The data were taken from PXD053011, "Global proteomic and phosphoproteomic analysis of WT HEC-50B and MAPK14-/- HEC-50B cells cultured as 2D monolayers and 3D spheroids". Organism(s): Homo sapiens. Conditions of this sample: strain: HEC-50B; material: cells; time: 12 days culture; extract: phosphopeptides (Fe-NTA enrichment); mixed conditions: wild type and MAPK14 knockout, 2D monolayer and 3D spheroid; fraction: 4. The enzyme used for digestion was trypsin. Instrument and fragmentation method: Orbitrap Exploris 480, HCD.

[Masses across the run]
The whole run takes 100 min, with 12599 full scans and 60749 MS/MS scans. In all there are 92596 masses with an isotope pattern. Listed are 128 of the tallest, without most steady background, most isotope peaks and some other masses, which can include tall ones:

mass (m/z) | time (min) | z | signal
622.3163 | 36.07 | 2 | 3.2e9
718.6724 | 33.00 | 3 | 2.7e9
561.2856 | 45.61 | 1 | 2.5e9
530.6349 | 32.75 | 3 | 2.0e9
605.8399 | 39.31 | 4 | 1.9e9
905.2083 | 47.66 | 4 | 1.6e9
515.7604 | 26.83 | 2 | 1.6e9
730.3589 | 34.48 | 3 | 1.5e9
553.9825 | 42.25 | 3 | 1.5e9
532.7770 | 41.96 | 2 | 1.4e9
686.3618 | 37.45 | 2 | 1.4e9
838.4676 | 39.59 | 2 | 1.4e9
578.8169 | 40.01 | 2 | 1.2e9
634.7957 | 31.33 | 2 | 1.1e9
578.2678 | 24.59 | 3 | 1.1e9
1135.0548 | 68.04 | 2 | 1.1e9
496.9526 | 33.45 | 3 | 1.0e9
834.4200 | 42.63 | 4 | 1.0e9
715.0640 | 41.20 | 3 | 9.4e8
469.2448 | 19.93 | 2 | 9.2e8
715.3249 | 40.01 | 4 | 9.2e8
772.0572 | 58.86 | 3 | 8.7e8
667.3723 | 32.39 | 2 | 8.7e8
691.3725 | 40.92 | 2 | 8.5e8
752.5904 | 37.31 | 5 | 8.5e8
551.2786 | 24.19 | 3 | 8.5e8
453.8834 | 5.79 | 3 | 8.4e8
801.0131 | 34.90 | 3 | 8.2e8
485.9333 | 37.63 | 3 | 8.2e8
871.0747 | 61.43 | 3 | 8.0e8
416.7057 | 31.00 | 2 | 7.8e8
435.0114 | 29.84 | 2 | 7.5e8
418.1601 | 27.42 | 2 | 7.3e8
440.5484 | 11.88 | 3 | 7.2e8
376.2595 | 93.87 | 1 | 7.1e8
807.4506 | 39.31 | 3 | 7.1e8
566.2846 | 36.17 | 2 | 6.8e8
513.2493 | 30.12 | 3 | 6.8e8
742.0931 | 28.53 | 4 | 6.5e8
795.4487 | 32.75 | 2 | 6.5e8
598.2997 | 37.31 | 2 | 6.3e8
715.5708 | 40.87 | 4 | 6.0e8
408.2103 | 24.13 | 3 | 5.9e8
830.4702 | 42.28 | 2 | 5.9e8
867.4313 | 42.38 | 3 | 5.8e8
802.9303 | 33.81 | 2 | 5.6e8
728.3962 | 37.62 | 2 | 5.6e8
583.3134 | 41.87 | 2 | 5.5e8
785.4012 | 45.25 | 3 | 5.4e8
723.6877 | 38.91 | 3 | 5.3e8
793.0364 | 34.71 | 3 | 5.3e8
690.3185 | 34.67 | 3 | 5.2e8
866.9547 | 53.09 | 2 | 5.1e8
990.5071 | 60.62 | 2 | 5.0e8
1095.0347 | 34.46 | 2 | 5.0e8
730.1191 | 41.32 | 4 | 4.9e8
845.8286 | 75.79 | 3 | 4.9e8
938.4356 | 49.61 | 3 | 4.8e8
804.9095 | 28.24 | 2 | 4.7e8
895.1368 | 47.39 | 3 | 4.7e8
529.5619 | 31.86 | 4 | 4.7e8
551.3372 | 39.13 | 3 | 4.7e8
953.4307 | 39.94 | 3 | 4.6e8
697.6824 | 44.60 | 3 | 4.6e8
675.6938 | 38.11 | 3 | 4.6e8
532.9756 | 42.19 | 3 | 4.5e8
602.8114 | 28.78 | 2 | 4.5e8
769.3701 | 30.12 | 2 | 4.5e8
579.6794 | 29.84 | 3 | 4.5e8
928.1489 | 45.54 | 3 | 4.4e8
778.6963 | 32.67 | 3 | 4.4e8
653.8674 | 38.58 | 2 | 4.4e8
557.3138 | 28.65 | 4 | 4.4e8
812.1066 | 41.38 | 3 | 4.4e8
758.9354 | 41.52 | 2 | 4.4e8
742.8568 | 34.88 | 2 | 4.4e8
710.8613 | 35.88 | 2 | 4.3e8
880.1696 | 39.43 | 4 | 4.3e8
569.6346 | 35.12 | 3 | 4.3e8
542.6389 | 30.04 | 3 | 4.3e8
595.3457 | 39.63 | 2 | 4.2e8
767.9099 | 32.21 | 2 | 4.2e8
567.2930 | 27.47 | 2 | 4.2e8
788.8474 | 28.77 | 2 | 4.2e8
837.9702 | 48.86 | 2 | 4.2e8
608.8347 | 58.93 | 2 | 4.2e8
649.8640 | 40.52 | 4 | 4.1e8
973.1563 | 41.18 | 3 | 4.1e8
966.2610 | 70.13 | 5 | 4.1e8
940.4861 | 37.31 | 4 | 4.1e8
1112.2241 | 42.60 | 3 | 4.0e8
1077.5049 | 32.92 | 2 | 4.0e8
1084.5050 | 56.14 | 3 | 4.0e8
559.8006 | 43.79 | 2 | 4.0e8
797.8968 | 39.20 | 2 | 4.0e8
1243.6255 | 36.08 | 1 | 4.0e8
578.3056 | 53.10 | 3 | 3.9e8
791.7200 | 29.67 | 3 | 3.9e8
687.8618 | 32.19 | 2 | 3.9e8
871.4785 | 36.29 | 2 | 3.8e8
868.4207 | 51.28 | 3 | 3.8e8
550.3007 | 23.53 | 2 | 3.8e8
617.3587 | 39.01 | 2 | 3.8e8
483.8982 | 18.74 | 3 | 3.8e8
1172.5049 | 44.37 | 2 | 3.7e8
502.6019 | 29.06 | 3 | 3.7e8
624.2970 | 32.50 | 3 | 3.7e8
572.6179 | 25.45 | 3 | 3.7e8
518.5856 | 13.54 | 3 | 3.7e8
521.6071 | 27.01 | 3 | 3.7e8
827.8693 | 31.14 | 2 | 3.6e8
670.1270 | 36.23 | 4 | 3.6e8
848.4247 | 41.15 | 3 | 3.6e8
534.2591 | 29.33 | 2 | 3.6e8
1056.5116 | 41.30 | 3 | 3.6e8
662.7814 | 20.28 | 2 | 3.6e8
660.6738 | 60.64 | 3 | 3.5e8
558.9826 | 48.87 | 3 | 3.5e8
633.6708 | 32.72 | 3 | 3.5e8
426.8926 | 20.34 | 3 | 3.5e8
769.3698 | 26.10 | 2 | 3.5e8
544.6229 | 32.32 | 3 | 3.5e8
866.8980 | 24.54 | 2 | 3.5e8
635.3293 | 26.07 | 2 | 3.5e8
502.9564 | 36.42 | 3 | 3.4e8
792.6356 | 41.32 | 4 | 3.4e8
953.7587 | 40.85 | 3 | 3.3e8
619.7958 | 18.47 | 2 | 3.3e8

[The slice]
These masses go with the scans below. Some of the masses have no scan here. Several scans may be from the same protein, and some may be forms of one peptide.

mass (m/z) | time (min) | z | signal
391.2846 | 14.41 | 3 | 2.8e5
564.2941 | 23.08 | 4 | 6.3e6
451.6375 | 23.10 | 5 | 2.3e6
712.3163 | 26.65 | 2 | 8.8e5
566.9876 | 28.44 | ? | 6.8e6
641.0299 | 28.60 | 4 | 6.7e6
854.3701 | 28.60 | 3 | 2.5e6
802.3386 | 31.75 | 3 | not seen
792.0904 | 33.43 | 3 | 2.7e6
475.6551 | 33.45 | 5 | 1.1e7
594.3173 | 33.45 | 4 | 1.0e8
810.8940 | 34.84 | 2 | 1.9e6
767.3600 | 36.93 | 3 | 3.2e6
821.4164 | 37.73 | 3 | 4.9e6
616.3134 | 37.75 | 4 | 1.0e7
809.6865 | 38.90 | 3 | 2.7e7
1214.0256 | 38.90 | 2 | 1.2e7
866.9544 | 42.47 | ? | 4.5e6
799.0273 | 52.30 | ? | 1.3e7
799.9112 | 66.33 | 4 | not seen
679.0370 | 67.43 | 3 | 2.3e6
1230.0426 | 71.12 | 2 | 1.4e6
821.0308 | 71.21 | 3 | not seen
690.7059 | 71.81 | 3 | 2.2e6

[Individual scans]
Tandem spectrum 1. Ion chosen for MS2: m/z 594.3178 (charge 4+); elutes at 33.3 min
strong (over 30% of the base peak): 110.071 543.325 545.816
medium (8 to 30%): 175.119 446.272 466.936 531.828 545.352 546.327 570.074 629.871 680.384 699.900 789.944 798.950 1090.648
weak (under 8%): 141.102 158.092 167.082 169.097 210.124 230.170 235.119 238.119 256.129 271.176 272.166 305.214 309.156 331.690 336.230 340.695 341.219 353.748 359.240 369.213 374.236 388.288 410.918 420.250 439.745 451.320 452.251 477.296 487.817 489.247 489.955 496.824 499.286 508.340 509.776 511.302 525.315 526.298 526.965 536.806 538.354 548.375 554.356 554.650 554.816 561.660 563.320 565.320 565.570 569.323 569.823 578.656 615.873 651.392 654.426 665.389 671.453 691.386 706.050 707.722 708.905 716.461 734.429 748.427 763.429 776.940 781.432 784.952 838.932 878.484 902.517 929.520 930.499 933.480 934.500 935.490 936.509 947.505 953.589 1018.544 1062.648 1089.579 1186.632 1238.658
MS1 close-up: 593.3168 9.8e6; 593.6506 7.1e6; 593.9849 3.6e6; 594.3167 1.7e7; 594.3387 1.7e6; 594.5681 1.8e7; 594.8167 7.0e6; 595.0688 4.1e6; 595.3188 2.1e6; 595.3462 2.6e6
Putative IDs:
1. (tmtpro)-PIRPGQHPAAS(ph)PTHPSAIR [secure, 99%]
Protein: Kinesin-1 heavy chain (KIF5B, P33176)
Ions assigned: immonium H (110.071); internal PA-CO (141.102); y1-NH3 (158.092); internal PA (169.097); y1 (175.119); internal HP (235.119); internal PSA-H2O (238.119); internal PSA (256.129); y2-NH3 (271.176); y5^2 (272.166); tag ion (305.214); y6-H2O^2 (331.690); b3^2 (336.230); y6^2 (340.695); y3 (359.240); internal PSAI (369.213); b9^3 (420.250); y8^2 (439.745); y4 (446.272); b6^2 (477.296); y10-H3PO4^2 (509.776); y5-H2O (525.315); y5-NH3 (526.298); y5 (543.325); precursor-H3PO4^4 (569.823); precursor-H3PO4^4 isotope (570.074); b9^2 (629.871); b3-NH3 (654.426); b10^2 (665.389); b3 (671.453); y6 (680.384); b11-H3PO4^2 (699.900); b12-H3PO4^2 (748.427); y7 (781.432); b13-H3PO4^2 (798.950); b13-H2O^2 (838.932); y8 (878.484); y9-H3PO4 (947.505); b6 (953.589); y10-H3PO4 (1018.544); a7 (1062.648); y11-H3PO4 (1089.579); b7 (1090.648); y12-H3PO4 (1186.632)

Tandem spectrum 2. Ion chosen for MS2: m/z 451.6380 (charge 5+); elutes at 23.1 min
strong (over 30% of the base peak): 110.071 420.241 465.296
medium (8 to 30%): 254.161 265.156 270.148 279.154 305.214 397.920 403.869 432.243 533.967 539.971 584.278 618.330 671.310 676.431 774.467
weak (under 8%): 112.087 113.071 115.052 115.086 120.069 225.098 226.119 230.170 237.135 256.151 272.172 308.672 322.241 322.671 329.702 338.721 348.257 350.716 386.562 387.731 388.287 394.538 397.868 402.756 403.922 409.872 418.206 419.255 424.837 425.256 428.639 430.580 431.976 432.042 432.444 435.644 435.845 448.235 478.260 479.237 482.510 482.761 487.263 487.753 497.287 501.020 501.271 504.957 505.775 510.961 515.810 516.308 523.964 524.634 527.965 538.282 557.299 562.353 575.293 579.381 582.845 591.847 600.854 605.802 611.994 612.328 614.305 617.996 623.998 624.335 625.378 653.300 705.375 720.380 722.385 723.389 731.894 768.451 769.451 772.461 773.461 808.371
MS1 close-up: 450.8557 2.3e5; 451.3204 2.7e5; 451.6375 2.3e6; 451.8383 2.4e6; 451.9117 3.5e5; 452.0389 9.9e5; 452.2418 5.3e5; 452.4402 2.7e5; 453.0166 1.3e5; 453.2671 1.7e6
Putative IDs:
1. (tmtpro)-DHSSSRPSS(ph)PRPQK(tmtpro) [probable, 95%]
Protein: BTB/POZ domain-containing protein 10 (BTBD10, Q9BSF8)
Ions assigned: immonium H (110.071); immonium R-NH3 (112.087); internal HS (225.098); internal PQ (226.119); internal RP (254.161); b2-H2O^2 (270.148); b2^2 (279.154); tag ion (305.214); b3^2 (322.671); y3^2 (338.721); internal SSSR (418.206); b1 (420.241); precursor-H3PO4^5 (432.042); precursor-H3PO4^5 isotope (432.243); precursor-H3PO4^5 2nd isotope (432.444); precursor-NH3^5 (448.235); y5^2 (465.296); b6-NH3^2 (479.237); b6^2 (487.753); b2 (557.299); y2-NH3 (562.353); y2 (579.381); y8-H3PO4^2 (591.847); b9-H3PO4^2 (614.305); y3 (676.431)

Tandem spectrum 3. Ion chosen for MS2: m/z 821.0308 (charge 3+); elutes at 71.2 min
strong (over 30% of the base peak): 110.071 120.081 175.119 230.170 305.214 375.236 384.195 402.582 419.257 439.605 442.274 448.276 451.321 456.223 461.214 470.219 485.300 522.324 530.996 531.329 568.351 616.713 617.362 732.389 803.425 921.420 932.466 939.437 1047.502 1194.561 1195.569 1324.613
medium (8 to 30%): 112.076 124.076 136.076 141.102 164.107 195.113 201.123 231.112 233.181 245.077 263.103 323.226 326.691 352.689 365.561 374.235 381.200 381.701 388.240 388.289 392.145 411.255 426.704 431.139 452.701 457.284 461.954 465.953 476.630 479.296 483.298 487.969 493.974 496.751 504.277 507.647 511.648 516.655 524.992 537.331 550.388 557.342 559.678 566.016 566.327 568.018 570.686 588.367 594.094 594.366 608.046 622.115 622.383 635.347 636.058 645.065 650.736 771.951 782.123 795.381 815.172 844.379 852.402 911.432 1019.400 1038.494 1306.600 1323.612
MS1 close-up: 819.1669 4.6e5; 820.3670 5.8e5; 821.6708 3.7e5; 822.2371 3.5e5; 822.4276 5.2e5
Putative IDs:
1. (tmtpro)-NFS(ph)C(cam)GSVEFDEADLESLR at M+2 [secure, 99%]
Protein: Pleckstrin homology-like domain family B member 2 (PHLDB2, Q86SQ0)
Ions assigned: immonium F (120.081); y1 (175.119); tag ion (305.214); y3 (375.236); internal EFD (392.145); b1 (419.257); internal DEAD (431.139); y4 (504.277); b2 (566.327); y5 (617.362); b3-H3PO4 (635.347); y6 (732.389); b4-H3PO4 (795.381); y7 (803.425); b5-H3PO4 (852.402); y8 (932.466); b6-H3PO4 (939.437); b6-H2O (1019.400); b7-H3PO4 (1038.494); y9 (1047.502); y10 (1194.561); y10 isotope (1195.569); y11 (1323.612); y11 isotope (1324.613)

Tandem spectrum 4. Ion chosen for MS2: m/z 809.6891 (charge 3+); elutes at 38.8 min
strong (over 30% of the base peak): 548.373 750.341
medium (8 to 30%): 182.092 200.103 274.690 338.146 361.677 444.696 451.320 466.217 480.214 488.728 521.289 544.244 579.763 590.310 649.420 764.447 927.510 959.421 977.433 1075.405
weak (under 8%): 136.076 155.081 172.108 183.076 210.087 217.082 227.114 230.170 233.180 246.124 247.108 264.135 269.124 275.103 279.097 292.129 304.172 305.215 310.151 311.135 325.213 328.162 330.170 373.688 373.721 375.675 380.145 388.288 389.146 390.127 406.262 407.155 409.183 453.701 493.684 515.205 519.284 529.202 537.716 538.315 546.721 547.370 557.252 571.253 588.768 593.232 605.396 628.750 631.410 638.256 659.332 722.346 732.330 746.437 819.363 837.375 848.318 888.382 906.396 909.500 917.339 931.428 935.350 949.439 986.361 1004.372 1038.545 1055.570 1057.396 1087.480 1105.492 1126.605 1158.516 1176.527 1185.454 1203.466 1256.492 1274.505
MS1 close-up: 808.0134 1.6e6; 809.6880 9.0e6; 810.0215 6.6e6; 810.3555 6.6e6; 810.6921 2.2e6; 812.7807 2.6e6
Putative IDs:
1. (tmtpro)-TDS(ph)C(cam)SS(ph)AQAQYDTPK(tmtpro) [secure, 98%]
Protein: Discoidin, CUB and LCCL domain-containing protein 2 (DCBLD2, Q96PD2)
Ions assigned: immonium Y (136.076); internal AQ-CO (172.108); internal AQ (200.103); internal DT (217.082); internal QY-CO (264.135); y2^2 (274.690); internal YD (279.097); internal QY (292.129); tag ion (305.215); y3^2 (325.213); internal QAQ (328.162); y4-H2O^2 (373.721); internal YDT (380.145); b1 (406.262); internal QYD (407.155); y1 (451.320); y6-H2O^2 (519.284); b2 (521.289); y2 (548.373); b3-H3PO4 (590.310); y3-H2O (631.410); y3 (649.420); y4-H2O (746.437); b4-H3PO4 (750.341); y4 (764.447); b5-H3PO4 (837.375); b4 (848.318); y5-H2O (909.500); b5-H2O (917.339); y5 (927.510); b5 (935.350); b6-H3PO4 (1004.372); y6-NH3 (1038.545); y6 (1055.570); b7-H3PO4 (1075.405); y7 (1126.605); b8-H3PO4 (1203.466); b9-H3PO4 (1274.505)

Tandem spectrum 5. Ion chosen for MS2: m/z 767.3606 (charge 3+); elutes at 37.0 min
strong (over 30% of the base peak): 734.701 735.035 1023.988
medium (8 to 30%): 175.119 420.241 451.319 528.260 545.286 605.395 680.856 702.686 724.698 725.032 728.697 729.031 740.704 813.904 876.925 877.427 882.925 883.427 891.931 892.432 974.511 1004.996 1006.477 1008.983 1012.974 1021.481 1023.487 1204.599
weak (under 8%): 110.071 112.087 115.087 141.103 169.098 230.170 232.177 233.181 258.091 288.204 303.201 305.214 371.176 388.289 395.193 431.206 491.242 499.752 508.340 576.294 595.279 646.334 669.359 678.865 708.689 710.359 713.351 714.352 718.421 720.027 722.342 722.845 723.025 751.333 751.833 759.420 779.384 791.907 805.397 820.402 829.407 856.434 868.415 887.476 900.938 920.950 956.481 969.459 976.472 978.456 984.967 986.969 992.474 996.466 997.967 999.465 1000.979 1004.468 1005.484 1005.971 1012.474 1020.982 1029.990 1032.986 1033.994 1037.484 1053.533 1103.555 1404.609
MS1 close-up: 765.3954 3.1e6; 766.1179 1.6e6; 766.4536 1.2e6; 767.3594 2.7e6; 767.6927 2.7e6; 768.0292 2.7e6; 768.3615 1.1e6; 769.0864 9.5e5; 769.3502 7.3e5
Putative IDs:
1. (tmtpro)-DSS(ph)HERTESQLTPC(cam)IR [favoured, 65%]
2. (tmtpro)-DS(ph)SHERTESQLTPC(cam)IR [outside chance, 35%]
Protein: BTB/POZ domain-containing protein 10 (BTBD10, Q9BSF8)
Ions assigned, taking the likeliest candidate: immonium H (110.071); immonium R-NH3 (112.087); y1 (175.119); y2 (288.204); tag ion (305.214); internal PC(cam)I (371.176); b1 (420.241); y3-NH3 (431.206); b6-H3PO4^2 (499.752); y4-NH3 (528.260); y4 (545.286); b3-H3PO4 (576.294); y5 (646.334); y11^2 (680.856); b4-H3PO4 (713.351); b10-H3PO4^2 (722.342); b10-H3PO4^2 isotope (722.845); precursor-H3PO4^3 (734.701); precursor-H3PO4^3 isotope (735.035); y6 (759.420); y13-NH3^2 (805.397); y13^2 (813.904); b12-H3PO4^2 (829.407); y7 (887.476); y15-H3PO4^2 (891.931); y15-H3PO4^2 isotope (892.432); y8 (974.511); y9 (1103.555); y10 (1204.599)

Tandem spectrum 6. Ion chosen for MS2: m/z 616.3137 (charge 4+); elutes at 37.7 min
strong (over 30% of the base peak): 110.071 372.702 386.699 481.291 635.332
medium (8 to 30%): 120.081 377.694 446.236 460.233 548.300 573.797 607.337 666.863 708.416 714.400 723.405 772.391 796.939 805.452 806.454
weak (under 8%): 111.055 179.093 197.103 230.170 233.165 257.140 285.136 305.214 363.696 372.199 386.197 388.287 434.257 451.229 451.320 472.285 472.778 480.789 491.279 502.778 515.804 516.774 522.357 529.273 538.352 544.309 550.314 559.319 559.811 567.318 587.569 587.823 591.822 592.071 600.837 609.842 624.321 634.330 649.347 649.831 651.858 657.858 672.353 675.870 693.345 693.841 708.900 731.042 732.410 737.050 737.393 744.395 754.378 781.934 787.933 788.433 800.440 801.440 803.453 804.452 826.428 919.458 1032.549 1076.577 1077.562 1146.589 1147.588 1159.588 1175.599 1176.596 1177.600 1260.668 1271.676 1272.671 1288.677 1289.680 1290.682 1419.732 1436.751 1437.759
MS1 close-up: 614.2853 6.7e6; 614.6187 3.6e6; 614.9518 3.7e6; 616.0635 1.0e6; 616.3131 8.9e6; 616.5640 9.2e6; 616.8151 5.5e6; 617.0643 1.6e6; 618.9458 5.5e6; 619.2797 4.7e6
Putative IDs:
1. (tmtpro)-EGGSHFINTSS(ph)PRGEAK(tmtpro) [secure, 98%]
Protein: F-box-like/WD repeat-containing protein TBL1X (TBL1X, O60907)
Ions assigned: immonium H (110.071); immonium F (120.081); internal HF-CO (257.140); internal HF (285.136); tag ion (305.214); b5-H2O^2 (377.694); b5^2 (386.699); b1 (434.257); b6-H2O^2 (451.229); y1 (451.320); b6^2 (460.233); y6-H2O^2 (472.285); y6-NH3^2 (472.778); y6^2 (481.291); b2 (491.279); y7-H3PO4^2 (515.804); b7^2 (516.774); y2 (522.357); b3 (548.300); y8-H3PO4^2 (559.319); b8^2 (573.797); precursor-H3PO4^4 (591.822); precursor-H3PO4^4 isotope (592.071); a4 (607.337); y9-H3PO4^2 (609.842); b9^2 (624.321); b4 (635.332); y9-H2O^2 (649.831); y10-H3PO4^2 (666.863); y4 (708.416); y11-H3PO4^2 (723.405); a5 (744.395); b5-H2O (754.378); b5 (772.391); y12-H3PO4^2 (796.939); b6 (919.458); b7 (1032.549); b8 (1146.589); b8 isotope (1147.588)

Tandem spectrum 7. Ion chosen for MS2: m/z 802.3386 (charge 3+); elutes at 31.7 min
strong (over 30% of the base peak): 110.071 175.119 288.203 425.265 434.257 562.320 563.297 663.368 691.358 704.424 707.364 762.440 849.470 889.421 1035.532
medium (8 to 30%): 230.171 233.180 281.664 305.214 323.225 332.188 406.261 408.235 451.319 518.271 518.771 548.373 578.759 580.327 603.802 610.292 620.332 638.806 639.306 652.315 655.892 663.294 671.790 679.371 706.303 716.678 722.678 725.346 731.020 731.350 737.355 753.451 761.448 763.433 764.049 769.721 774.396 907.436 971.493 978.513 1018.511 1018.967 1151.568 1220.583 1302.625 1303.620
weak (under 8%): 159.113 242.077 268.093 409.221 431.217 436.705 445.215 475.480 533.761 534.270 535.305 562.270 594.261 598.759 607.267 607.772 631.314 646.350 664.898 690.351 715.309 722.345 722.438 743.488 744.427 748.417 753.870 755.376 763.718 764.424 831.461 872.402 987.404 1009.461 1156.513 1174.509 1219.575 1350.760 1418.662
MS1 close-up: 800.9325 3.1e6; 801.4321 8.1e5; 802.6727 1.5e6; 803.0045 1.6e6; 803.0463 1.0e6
Putative IDs:
1. (tmtpro)-EEQT(ph)DTS(ph)DGESVTHHIR [favoured, 70%]
2. (tmtpro)-EEQTDT(ph)S(ph)DGESVTHHIR [outside chance, 25%]
Protein: Guanine nucleotide-binding protein-like 1 (GNL1, P36915)
Ions assigned, taking the likeliest candidate: immonium H (110.071); y1 (175.119); y4^2 (281.664); y2 (288.203); tag ion (305.214); y5^2 (332.188); a1 (406.261); y3-NH3 (408.235); y3 (425.265); b1 (434.257); y9^2 (518.271); y9^2 isotope (518.771); a2 (535.305); y4 (562.320); b2 (563.297); y11-H3PO4^2 (610.292); y5 (663.368); b3 (691.358); y6-H2O (744.427); y6 (762.440); b4-H3PO4 (774.396); y7-H2O (831.461); y7 (849.470); b5-H3PO4 (889.421); y8 (978.513); b5 (987.404); y9-NH3 (1018.511); y9 (1035.532); y11-H3PO4 (1219.575); y11-H3PO4 isotope (1220.583)

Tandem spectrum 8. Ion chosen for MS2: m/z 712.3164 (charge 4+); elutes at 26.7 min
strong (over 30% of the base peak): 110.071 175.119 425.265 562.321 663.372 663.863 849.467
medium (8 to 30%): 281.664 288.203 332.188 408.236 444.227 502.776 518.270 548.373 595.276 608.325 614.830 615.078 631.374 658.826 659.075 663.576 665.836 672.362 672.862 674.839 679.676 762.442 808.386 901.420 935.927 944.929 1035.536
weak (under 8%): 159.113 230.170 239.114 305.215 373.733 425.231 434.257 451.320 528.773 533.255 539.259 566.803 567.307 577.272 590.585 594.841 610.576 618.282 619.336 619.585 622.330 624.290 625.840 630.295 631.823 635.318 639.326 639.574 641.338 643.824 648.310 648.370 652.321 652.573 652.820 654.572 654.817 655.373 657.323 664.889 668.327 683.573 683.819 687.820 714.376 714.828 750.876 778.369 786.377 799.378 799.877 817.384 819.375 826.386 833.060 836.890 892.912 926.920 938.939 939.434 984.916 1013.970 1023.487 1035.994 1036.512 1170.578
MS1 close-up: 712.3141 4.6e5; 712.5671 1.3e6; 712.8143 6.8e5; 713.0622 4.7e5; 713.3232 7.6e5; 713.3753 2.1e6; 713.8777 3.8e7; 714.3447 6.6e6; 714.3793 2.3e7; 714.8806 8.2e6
Putative IDs:
1. (tmtpro)-ERREEQT(ph)DTS(ph)DGESVTHHIR [uncertain, 60%]
2. (tmtpro)-ERREEQT(ph)DT(ph)SDGESVTHHIR [outside chance, 35%]
Protein: Guanine nucleotide-binding protein-like 1 (GNL1, P36915)
Ions assigned, taking the likeliest candidate: immonium H (110.071); y1 (175.119); internal TH (239.114); y4^2 (281.664); y2 (288.203); tag ion (305.215); y5^2 (332.188); b3^2 (373.733); y3-NH3 (408.236); y3 (425.265); b1 (434.257); b5^2 (502.776); y9^2 (518.270); y4 (562.321); b6^2 (566.803); b6^2 isotope (567.307); b7-H3PO4^2 (608.325); b7-H2O^2 (648.310); y5 (663.372); b8-H3PO4^2 (665.836); precursor-H3PO4^4 (687.820); b8^2 (714.828); y6 (762.442); y7 (849.467); y9 (1035.536)

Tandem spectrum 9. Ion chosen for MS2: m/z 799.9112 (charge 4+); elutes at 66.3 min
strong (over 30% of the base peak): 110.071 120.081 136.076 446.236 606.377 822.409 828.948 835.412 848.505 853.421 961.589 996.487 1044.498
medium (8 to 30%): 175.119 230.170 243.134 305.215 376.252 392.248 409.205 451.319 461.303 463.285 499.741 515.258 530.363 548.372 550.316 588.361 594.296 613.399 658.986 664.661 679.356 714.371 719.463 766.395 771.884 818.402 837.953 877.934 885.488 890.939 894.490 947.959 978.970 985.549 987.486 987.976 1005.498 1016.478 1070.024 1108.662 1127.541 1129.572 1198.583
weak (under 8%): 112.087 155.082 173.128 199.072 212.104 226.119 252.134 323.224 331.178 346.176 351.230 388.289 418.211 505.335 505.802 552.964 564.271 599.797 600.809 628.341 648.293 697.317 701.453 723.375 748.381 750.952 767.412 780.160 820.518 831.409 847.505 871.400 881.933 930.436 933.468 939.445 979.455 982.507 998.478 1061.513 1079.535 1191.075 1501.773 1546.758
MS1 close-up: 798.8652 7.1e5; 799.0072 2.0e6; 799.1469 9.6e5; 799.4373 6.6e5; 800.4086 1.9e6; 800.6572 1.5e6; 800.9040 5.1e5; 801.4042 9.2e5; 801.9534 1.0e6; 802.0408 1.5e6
Putative IDs:
1. (tmtpro)-ASSESSYLSILPK(tmtpro)T(ph)PEGISEEQR [secure, 99%]
Protein: Pleckstrin homology-like domain family B member 2 (PHLDB2, Q86SQ0)
Ions assigned: immonium R-NH3 (112.087); immonium Y (136.076); y1 (175.119); tag ion (305.215); b1 (376.252); b2 (463.285); b3 (550.316); y10-H3PO4^2 (564.271); y5 (648.293); b4 (679.356); b5-H2O (748.381); b5 (766.395); y7 (818.402); y12-H3PO4^2 (828.948); b6-H2O (835.412); b6 (853.421); y12^2 (877.934); y13-H3PO4^2 (885.488); y14-NH3^2 (982.507); y15-H3PO4^2 (985.549); b7-H2O (998.478); b7 (1016.478); y9 (1044.498); y10-H3PO4 (1127.541); b8 (1129.572); b9-H2O (1198.583)

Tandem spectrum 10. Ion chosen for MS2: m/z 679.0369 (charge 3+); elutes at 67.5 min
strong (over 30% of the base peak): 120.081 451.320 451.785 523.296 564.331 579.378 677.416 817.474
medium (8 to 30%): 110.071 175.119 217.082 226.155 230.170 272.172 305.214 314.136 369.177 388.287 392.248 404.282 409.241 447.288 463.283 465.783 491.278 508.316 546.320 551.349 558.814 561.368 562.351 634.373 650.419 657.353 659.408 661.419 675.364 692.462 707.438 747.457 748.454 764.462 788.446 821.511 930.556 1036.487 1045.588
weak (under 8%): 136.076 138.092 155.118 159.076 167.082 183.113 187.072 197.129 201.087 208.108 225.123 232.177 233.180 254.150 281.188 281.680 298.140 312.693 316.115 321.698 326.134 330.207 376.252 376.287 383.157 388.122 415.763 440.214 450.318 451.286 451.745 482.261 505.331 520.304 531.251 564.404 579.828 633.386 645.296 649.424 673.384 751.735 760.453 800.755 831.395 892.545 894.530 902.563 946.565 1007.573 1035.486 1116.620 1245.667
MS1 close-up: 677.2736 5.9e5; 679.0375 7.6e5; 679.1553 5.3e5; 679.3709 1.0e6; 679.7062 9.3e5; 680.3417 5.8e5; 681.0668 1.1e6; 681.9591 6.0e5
Putative IDs:
1. (tmtpro)-SATLAS(ph)IDAELQK(tmtpro) [secure, 99%]
Protein: Kinesin-1 heavy chain (KIF5B, P33176)
Ions assigned: y2-NH3^2 (281.680); tag ion (305.214); internal DAE (316.115); b1 (392.248); y1 (451.320); b2 (463.283); b3-H2O (546.320); y2-H2O (561.368); y2-NH3 (562.351); b3 (564.331); y2 (579.378); a4 (649.424); b4-H2O (659.408); b4 (677.416); y3 (692.462); b5 (748.454); b6-H3PO4 (817.474); y4 (821.511); y5 (892.545); b7-H3PO4 (930.556); y6 (1007.573); b8-H3PO4 (1045.588); b9-H3PO4 (1116.620); b10-H3PO4 (1245.667)

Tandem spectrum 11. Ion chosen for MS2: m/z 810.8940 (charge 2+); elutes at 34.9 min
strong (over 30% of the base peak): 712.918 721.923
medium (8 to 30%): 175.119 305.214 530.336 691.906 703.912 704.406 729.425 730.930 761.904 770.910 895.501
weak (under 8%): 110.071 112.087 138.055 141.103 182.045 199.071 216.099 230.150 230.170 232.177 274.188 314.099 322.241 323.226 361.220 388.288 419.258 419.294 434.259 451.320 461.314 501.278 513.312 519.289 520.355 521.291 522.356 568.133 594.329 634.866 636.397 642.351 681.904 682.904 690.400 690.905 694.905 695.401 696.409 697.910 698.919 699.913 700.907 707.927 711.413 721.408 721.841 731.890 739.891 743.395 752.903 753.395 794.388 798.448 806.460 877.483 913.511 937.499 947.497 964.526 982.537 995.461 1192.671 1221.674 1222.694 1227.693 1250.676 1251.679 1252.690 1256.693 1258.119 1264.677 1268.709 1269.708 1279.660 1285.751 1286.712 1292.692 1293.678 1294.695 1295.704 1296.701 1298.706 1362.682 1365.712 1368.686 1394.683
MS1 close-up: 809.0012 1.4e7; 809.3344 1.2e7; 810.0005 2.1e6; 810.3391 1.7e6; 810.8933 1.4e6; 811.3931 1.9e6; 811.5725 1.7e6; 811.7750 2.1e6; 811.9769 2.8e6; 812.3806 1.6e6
Putative IDs:
1. (tmtpro)-RS(ph)PS(ph)PLGTSVR [secure, 99%]
Protein: Pleckstrin homology-like domain family B member 2 (PHLDB2, Q86SQ0)
Ions assigned: immonium R-NH3 (112.087); y1 (175.119); y2 (274.188); tag ion (305.214); y3 (361.220); b1 (461.314); y5-H2O (501.278); y5 (519.289); b2-H3PO4 (530.336); y7-H2O (711.413); y7 (729.425); precursor-H3PO4^2 (761.904); b4-H3PO4 (794.388); y8-H3PO4 (798.448); y9-H3PO4 (895.501)

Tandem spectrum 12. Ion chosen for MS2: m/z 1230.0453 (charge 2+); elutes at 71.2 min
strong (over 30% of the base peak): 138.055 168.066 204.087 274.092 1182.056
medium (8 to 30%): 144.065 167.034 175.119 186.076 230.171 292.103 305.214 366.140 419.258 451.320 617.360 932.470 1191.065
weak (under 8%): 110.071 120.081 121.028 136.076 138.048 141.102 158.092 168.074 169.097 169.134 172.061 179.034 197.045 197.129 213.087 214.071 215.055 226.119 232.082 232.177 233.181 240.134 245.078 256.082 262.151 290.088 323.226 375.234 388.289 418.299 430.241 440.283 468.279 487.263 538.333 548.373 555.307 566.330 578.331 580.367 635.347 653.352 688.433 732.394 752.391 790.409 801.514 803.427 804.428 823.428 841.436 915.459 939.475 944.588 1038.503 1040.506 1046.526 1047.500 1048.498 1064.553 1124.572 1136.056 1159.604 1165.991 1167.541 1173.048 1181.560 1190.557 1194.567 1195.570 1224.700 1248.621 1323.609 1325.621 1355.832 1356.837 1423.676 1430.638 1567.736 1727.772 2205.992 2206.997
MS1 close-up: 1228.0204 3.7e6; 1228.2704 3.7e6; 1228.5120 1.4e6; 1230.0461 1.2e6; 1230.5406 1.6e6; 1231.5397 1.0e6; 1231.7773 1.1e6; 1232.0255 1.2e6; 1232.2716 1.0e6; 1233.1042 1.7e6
Putative IDs:
1. (tmtpro)-NFSC(cam)GS(ph)VEFDEADLESLR [favoured, 65%]
2. (tmtpro)-NFS(ph)C(cam)GSVEFDEADLESLR [outside chance, 25%]
Protein: Pleckstrin homology-like domain family B member 2 (PHLDB2, Q86SQ0)
Ions assigned, taking the likeliest candidate: immonium F (120.081); y1-NH3 (158.092); y1 (175.119); tag ion (305.214); y3 (375.234); b1 (419.258); a2 (538.333); b2 (566.330); y5 (617.360); b3-H2O (635.347); b3 (653.352); y6 (732.394); y7 (803.427); y8 (932.470); b7-H3PO4 (1038.503); y9 (1047.500); y9 isotope (1048.498); b8-H3PO4 (1167.541); y10 (1194.567); y11 (1323.609)

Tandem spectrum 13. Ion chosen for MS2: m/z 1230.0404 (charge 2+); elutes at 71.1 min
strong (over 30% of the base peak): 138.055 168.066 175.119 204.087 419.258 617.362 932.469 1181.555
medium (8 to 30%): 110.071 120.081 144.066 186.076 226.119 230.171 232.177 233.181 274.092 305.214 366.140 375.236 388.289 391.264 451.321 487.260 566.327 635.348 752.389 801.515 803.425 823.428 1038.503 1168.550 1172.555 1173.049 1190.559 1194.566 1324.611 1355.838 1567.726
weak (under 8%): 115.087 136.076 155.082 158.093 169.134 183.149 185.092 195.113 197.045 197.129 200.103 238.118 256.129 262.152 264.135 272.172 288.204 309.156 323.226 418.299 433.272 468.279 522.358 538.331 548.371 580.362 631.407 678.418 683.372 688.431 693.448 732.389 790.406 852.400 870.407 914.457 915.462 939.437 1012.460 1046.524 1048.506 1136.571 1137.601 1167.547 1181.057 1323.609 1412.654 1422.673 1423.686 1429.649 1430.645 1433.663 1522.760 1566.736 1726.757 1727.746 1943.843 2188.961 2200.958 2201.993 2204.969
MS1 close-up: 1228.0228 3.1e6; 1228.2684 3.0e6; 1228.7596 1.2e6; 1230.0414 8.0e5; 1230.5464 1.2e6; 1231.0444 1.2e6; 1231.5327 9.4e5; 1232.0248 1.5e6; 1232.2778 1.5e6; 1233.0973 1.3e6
Putative IDs:
1. (tmtpro)-NFS(ph)C(cam)GSVEFDEADLESLR [secure, 98%]
Protein: Pleckstrin homology-like domain family B member 2 (PHLDB2, Q86SQ0)
Ions assigned: immonium F (120.081); y1-NH3 (158.093); y1 (175.119); y2 (288.204); tag ion (305.214); y3 (375.236); a1 (391.264); b1 (419.258); a2 (538.331); b2 (566.327); y5 (617.362); b3-H3PO4 (635.348); y6 (732.389); y7 (803.425); b5-H3PO4 (852.400); y8-H2O (914.457); y8 (932.469); b6-H3PO4 (939.437); b7-H3PO4 (1038.503); b8-H3PO4 (1167.547); precursor-H3PO4^2 (1181.057); y10 (1194.566); y11 (1323.609); y12 (1422.673); y12 isotope (1423.686); b10-H3PO4 (1429.649); b10-H3PO4 isotope (1430.645); y14 (1566.736); y14 isotope (1567.726); y15 (1726.757)

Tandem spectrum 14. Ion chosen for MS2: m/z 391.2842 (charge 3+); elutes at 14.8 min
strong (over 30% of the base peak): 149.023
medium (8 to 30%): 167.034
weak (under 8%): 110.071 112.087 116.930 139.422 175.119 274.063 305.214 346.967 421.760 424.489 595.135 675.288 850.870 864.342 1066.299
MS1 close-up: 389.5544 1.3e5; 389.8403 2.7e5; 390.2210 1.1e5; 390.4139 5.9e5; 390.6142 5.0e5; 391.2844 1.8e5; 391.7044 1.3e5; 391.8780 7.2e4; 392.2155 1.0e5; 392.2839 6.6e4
Putative IDs: unassigned

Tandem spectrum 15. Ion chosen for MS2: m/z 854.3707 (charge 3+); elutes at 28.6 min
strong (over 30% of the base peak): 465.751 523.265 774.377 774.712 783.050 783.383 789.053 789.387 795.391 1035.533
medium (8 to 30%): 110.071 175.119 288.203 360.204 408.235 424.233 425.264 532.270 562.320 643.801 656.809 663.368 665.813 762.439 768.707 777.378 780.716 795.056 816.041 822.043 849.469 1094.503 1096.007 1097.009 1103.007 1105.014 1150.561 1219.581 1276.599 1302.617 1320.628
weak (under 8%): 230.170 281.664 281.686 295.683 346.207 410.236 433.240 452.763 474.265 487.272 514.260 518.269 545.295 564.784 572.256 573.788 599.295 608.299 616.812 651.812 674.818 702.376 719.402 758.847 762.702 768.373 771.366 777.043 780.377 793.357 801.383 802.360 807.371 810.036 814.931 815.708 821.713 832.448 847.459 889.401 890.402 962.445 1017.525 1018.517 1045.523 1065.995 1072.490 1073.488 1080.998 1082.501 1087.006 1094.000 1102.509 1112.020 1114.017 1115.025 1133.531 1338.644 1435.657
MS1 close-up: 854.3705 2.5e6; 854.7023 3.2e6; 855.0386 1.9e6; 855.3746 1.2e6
Putative IDs:
1. (tmtpro)-REEQT(ph)DTS(ph)DGESVTHHIR [probable, 95%]
Protein: Guanine nucleotide-binding protein-like 1 (GNL1, P36915)
Ions assigned: immonium H (110.071); y1 (175.119); y4^2 (281.664); y2 (288.203); b2^2 (295.683); b3^2 (360.204); y3-NH3 (408.235); b4^2 (424.233); y3 (425.264); b5-H3PO4^2 (465.751); y9^2 (518.269); b6-H3PO4^2 (523.265); y4-NH3 (545.295); y4 (562.320); b6^2 (572.256); b7-H3PO4^2 (573.788); y5 (663.368); b3-NH3 (702.376); b3 (719.402); y6 (762.439); precursor-H3PO4^3 (821.713); precursor-H3PO4^3 isotope (822.043); y7-NH3 (832.448); b4 (847.459); y7 (849.469); y9-H2O (1017.525); y9 (1035.533); b6-H3PO4 (1045.523); y10-NH3 (1133.531); y10 (1150.561); y11-H3PO4 (1219.581); y12-H3PO4 (1320.628); y13-H3PO4 (1435.657)

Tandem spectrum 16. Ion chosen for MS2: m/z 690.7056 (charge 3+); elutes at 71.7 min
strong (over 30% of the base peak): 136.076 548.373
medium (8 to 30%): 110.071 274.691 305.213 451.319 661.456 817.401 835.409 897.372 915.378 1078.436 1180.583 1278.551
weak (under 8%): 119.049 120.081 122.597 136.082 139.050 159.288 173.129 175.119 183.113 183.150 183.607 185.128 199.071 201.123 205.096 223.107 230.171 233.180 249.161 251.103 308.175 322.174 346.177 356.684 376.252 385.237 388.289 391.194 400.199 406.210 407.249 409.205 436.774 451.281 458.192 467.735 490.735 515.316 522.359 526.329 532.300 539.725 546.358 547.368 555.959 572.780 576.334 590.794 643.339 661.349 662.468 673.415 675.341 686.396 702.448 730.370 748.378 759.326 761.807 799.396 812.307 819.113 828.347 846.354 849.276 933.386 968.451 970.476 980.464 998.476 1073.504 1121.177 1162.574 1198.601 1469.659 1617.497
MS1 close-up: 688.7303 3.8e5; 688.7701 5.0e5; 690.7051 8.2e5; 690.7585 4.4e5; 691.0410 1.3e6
Putative IDs:
1. (tmtpro)-ASS(ph)ESSYLSILPK(tmtpro) [uncertain, 55%]
2. (tmtpro)-AS(ph)SESSYLSILPK(tmtpro) [uncertain, 45%]
Protein: Pleckstrin homology-like domain family B member 2 (PHLDB2, Q86SQ0)
Ions assigned, taking the likeliest candidate: immonium Y (136.076); internal LS-CO (173.129); internal LS-H2O (183.113); internal LS (201.123); internal SY-CO (223.107); internal SY (251.103); y2^2 (274.691); tag ion (305.213); b1 (376.252); y1 (451.319); b3-H3PO4 (532.300); y2 (548.373); b4-H3PO4 (661.349); y3 (661.456); b5-H3PO4 (748.378); b4 (759.326); b5-H2O (828.347); b6-H3PO4 (835.409); b5 (846.354); b6-H2O (915.378); b6 (933.386); b7-H3PO4 (998.476); b7-H2O (1078.436); b9-H3PO4 (1198.601); b9-H2O (1278.551)

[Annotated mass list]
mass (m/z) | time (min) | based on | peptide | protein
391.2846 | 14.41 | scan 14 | unknown | -
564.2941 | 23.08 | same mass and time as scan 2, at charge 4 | (tmtpro)-DHSSSRPSS(ph)PRPQK(tmtpro) | BTBD10
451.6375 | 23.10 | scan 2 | (tmtpro)-DHSSSRPSS(ph)PRPQK(tmtpro) | BTBD10
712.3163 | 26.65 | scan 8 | (tmtpro)-ERREEQT(ph)DTS(ph)DGESVTHHIR (site uncertain) | GNL1
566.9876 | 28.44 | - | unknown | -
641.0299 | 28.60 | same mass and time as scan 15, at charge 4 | (tmtpro)-REEQT(ph)DTS(ph)DGESVTHHIR | GNL1
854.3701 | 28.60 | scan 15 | (tmtpro)-REEQT(ph)DTS(ph)DGESVTHHIR | GNL1
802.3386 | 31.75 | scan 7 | (tmtpro)-EEQT(ph)DTS(ph)DGESVTHHIR (site uncertain) | GNL1
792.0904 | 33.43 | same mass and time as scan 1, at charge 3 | (tmtpro)-PIRPGQHPAAS(ph)PTHPSAIR | KIF5B
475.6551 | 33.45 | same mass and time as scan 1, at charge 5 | (tmtpro)-PIRPGQHPAAS(ph)PTHPSAIR | KIF5B
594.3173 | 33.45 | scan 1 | (tmtpro)-PIRPGQHPAAS(ph)PTHPSAIR | KIF5B
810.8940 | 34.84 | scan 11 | (tmtpro)-RS(ph)PS(ph)PLGTSVR | PHLDB2
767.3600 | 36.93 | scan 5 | (tmtpro)-DSS(ph)HERTESQLTPC(cam)IR (site uncertain) | BTBD10
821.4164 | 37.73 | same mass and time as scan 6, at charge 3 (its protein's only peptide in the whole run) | (tmtpro)-EGGSHFINTSS(ph)PRGEAK(tmtpro) | TBL1X (rests on one peptide)
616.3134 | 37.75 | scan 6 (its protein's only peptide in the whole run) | (tmtpro)-EGGSHFINTSS(ph)PRGEAK(tmtpro) | TBL1X (rests on one peptide)
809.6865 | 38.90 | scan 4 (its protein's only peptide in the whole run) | (tmtpro)-TDS(ph)C(cam)SS(ph)AQAQYDTPK(tmtpro) | DCBLD2 (rests on one peptide)
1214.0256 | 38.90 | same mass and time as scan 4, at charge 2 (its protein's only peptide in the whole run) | (tmtpro)-TDS(ph)C(cam)SS(ph)AQAQYDTPK(tmtpro) | DCBLD2 (rests on one peptide)
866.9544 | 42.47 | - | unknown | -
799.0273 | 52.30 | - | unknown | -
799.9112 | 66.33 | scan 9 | (tmtpro)-ASSESSYLSILPK(tmtpro)T(ph)PEGISEEQR | PHLDB2
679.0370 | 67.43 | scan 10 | (tmtpro)-SATLAS(ph)IDAELQK(tmtpro) | KIF5B
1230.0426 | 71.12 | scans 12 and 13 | (tmtpro)-NFS(ph)C(cam)GSVEFDEADLESLR | PHLDB2
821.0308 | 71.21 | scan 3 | (tmtpro)-NFS(ph)C(cam)GSVEFDEADLESLR at M+2 | PHLDB2
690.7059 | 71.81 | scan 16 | (tmtpro)-ASS(ph)ESSYLSILPK(tmtpro) (site uncertain) | PHLDB2

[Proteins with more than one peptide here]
- Scans 1 and 10: 2 peptides of Kinesin-1 heavy chain (KIF5B, P33176). These scans cover residues 527-539 and 923-941 of its 963 residues.
- Scans 2 and 5: 2 peptides of BTB/POZ domain-containing protein 10 (BTBD10, Q9BSF8). These scans cover residues 73-88 and 104-117 of its 475 residues.
- Scans 3, 9, 11, 12, 13 and 16: 4 peptides of Pleckstrin homology-like domain family B member 2 (PHLDB2, Q86SQ0). These scans cover residues 70-80, 382-399 and 561-583 of its 1253 residues.
- Scans 7, 8 and 15: 3 peptides of Guanine nucleotide-binding protein-like 1 (GNL1, P36915). These scans cover residues 42-61 of its 607 residues.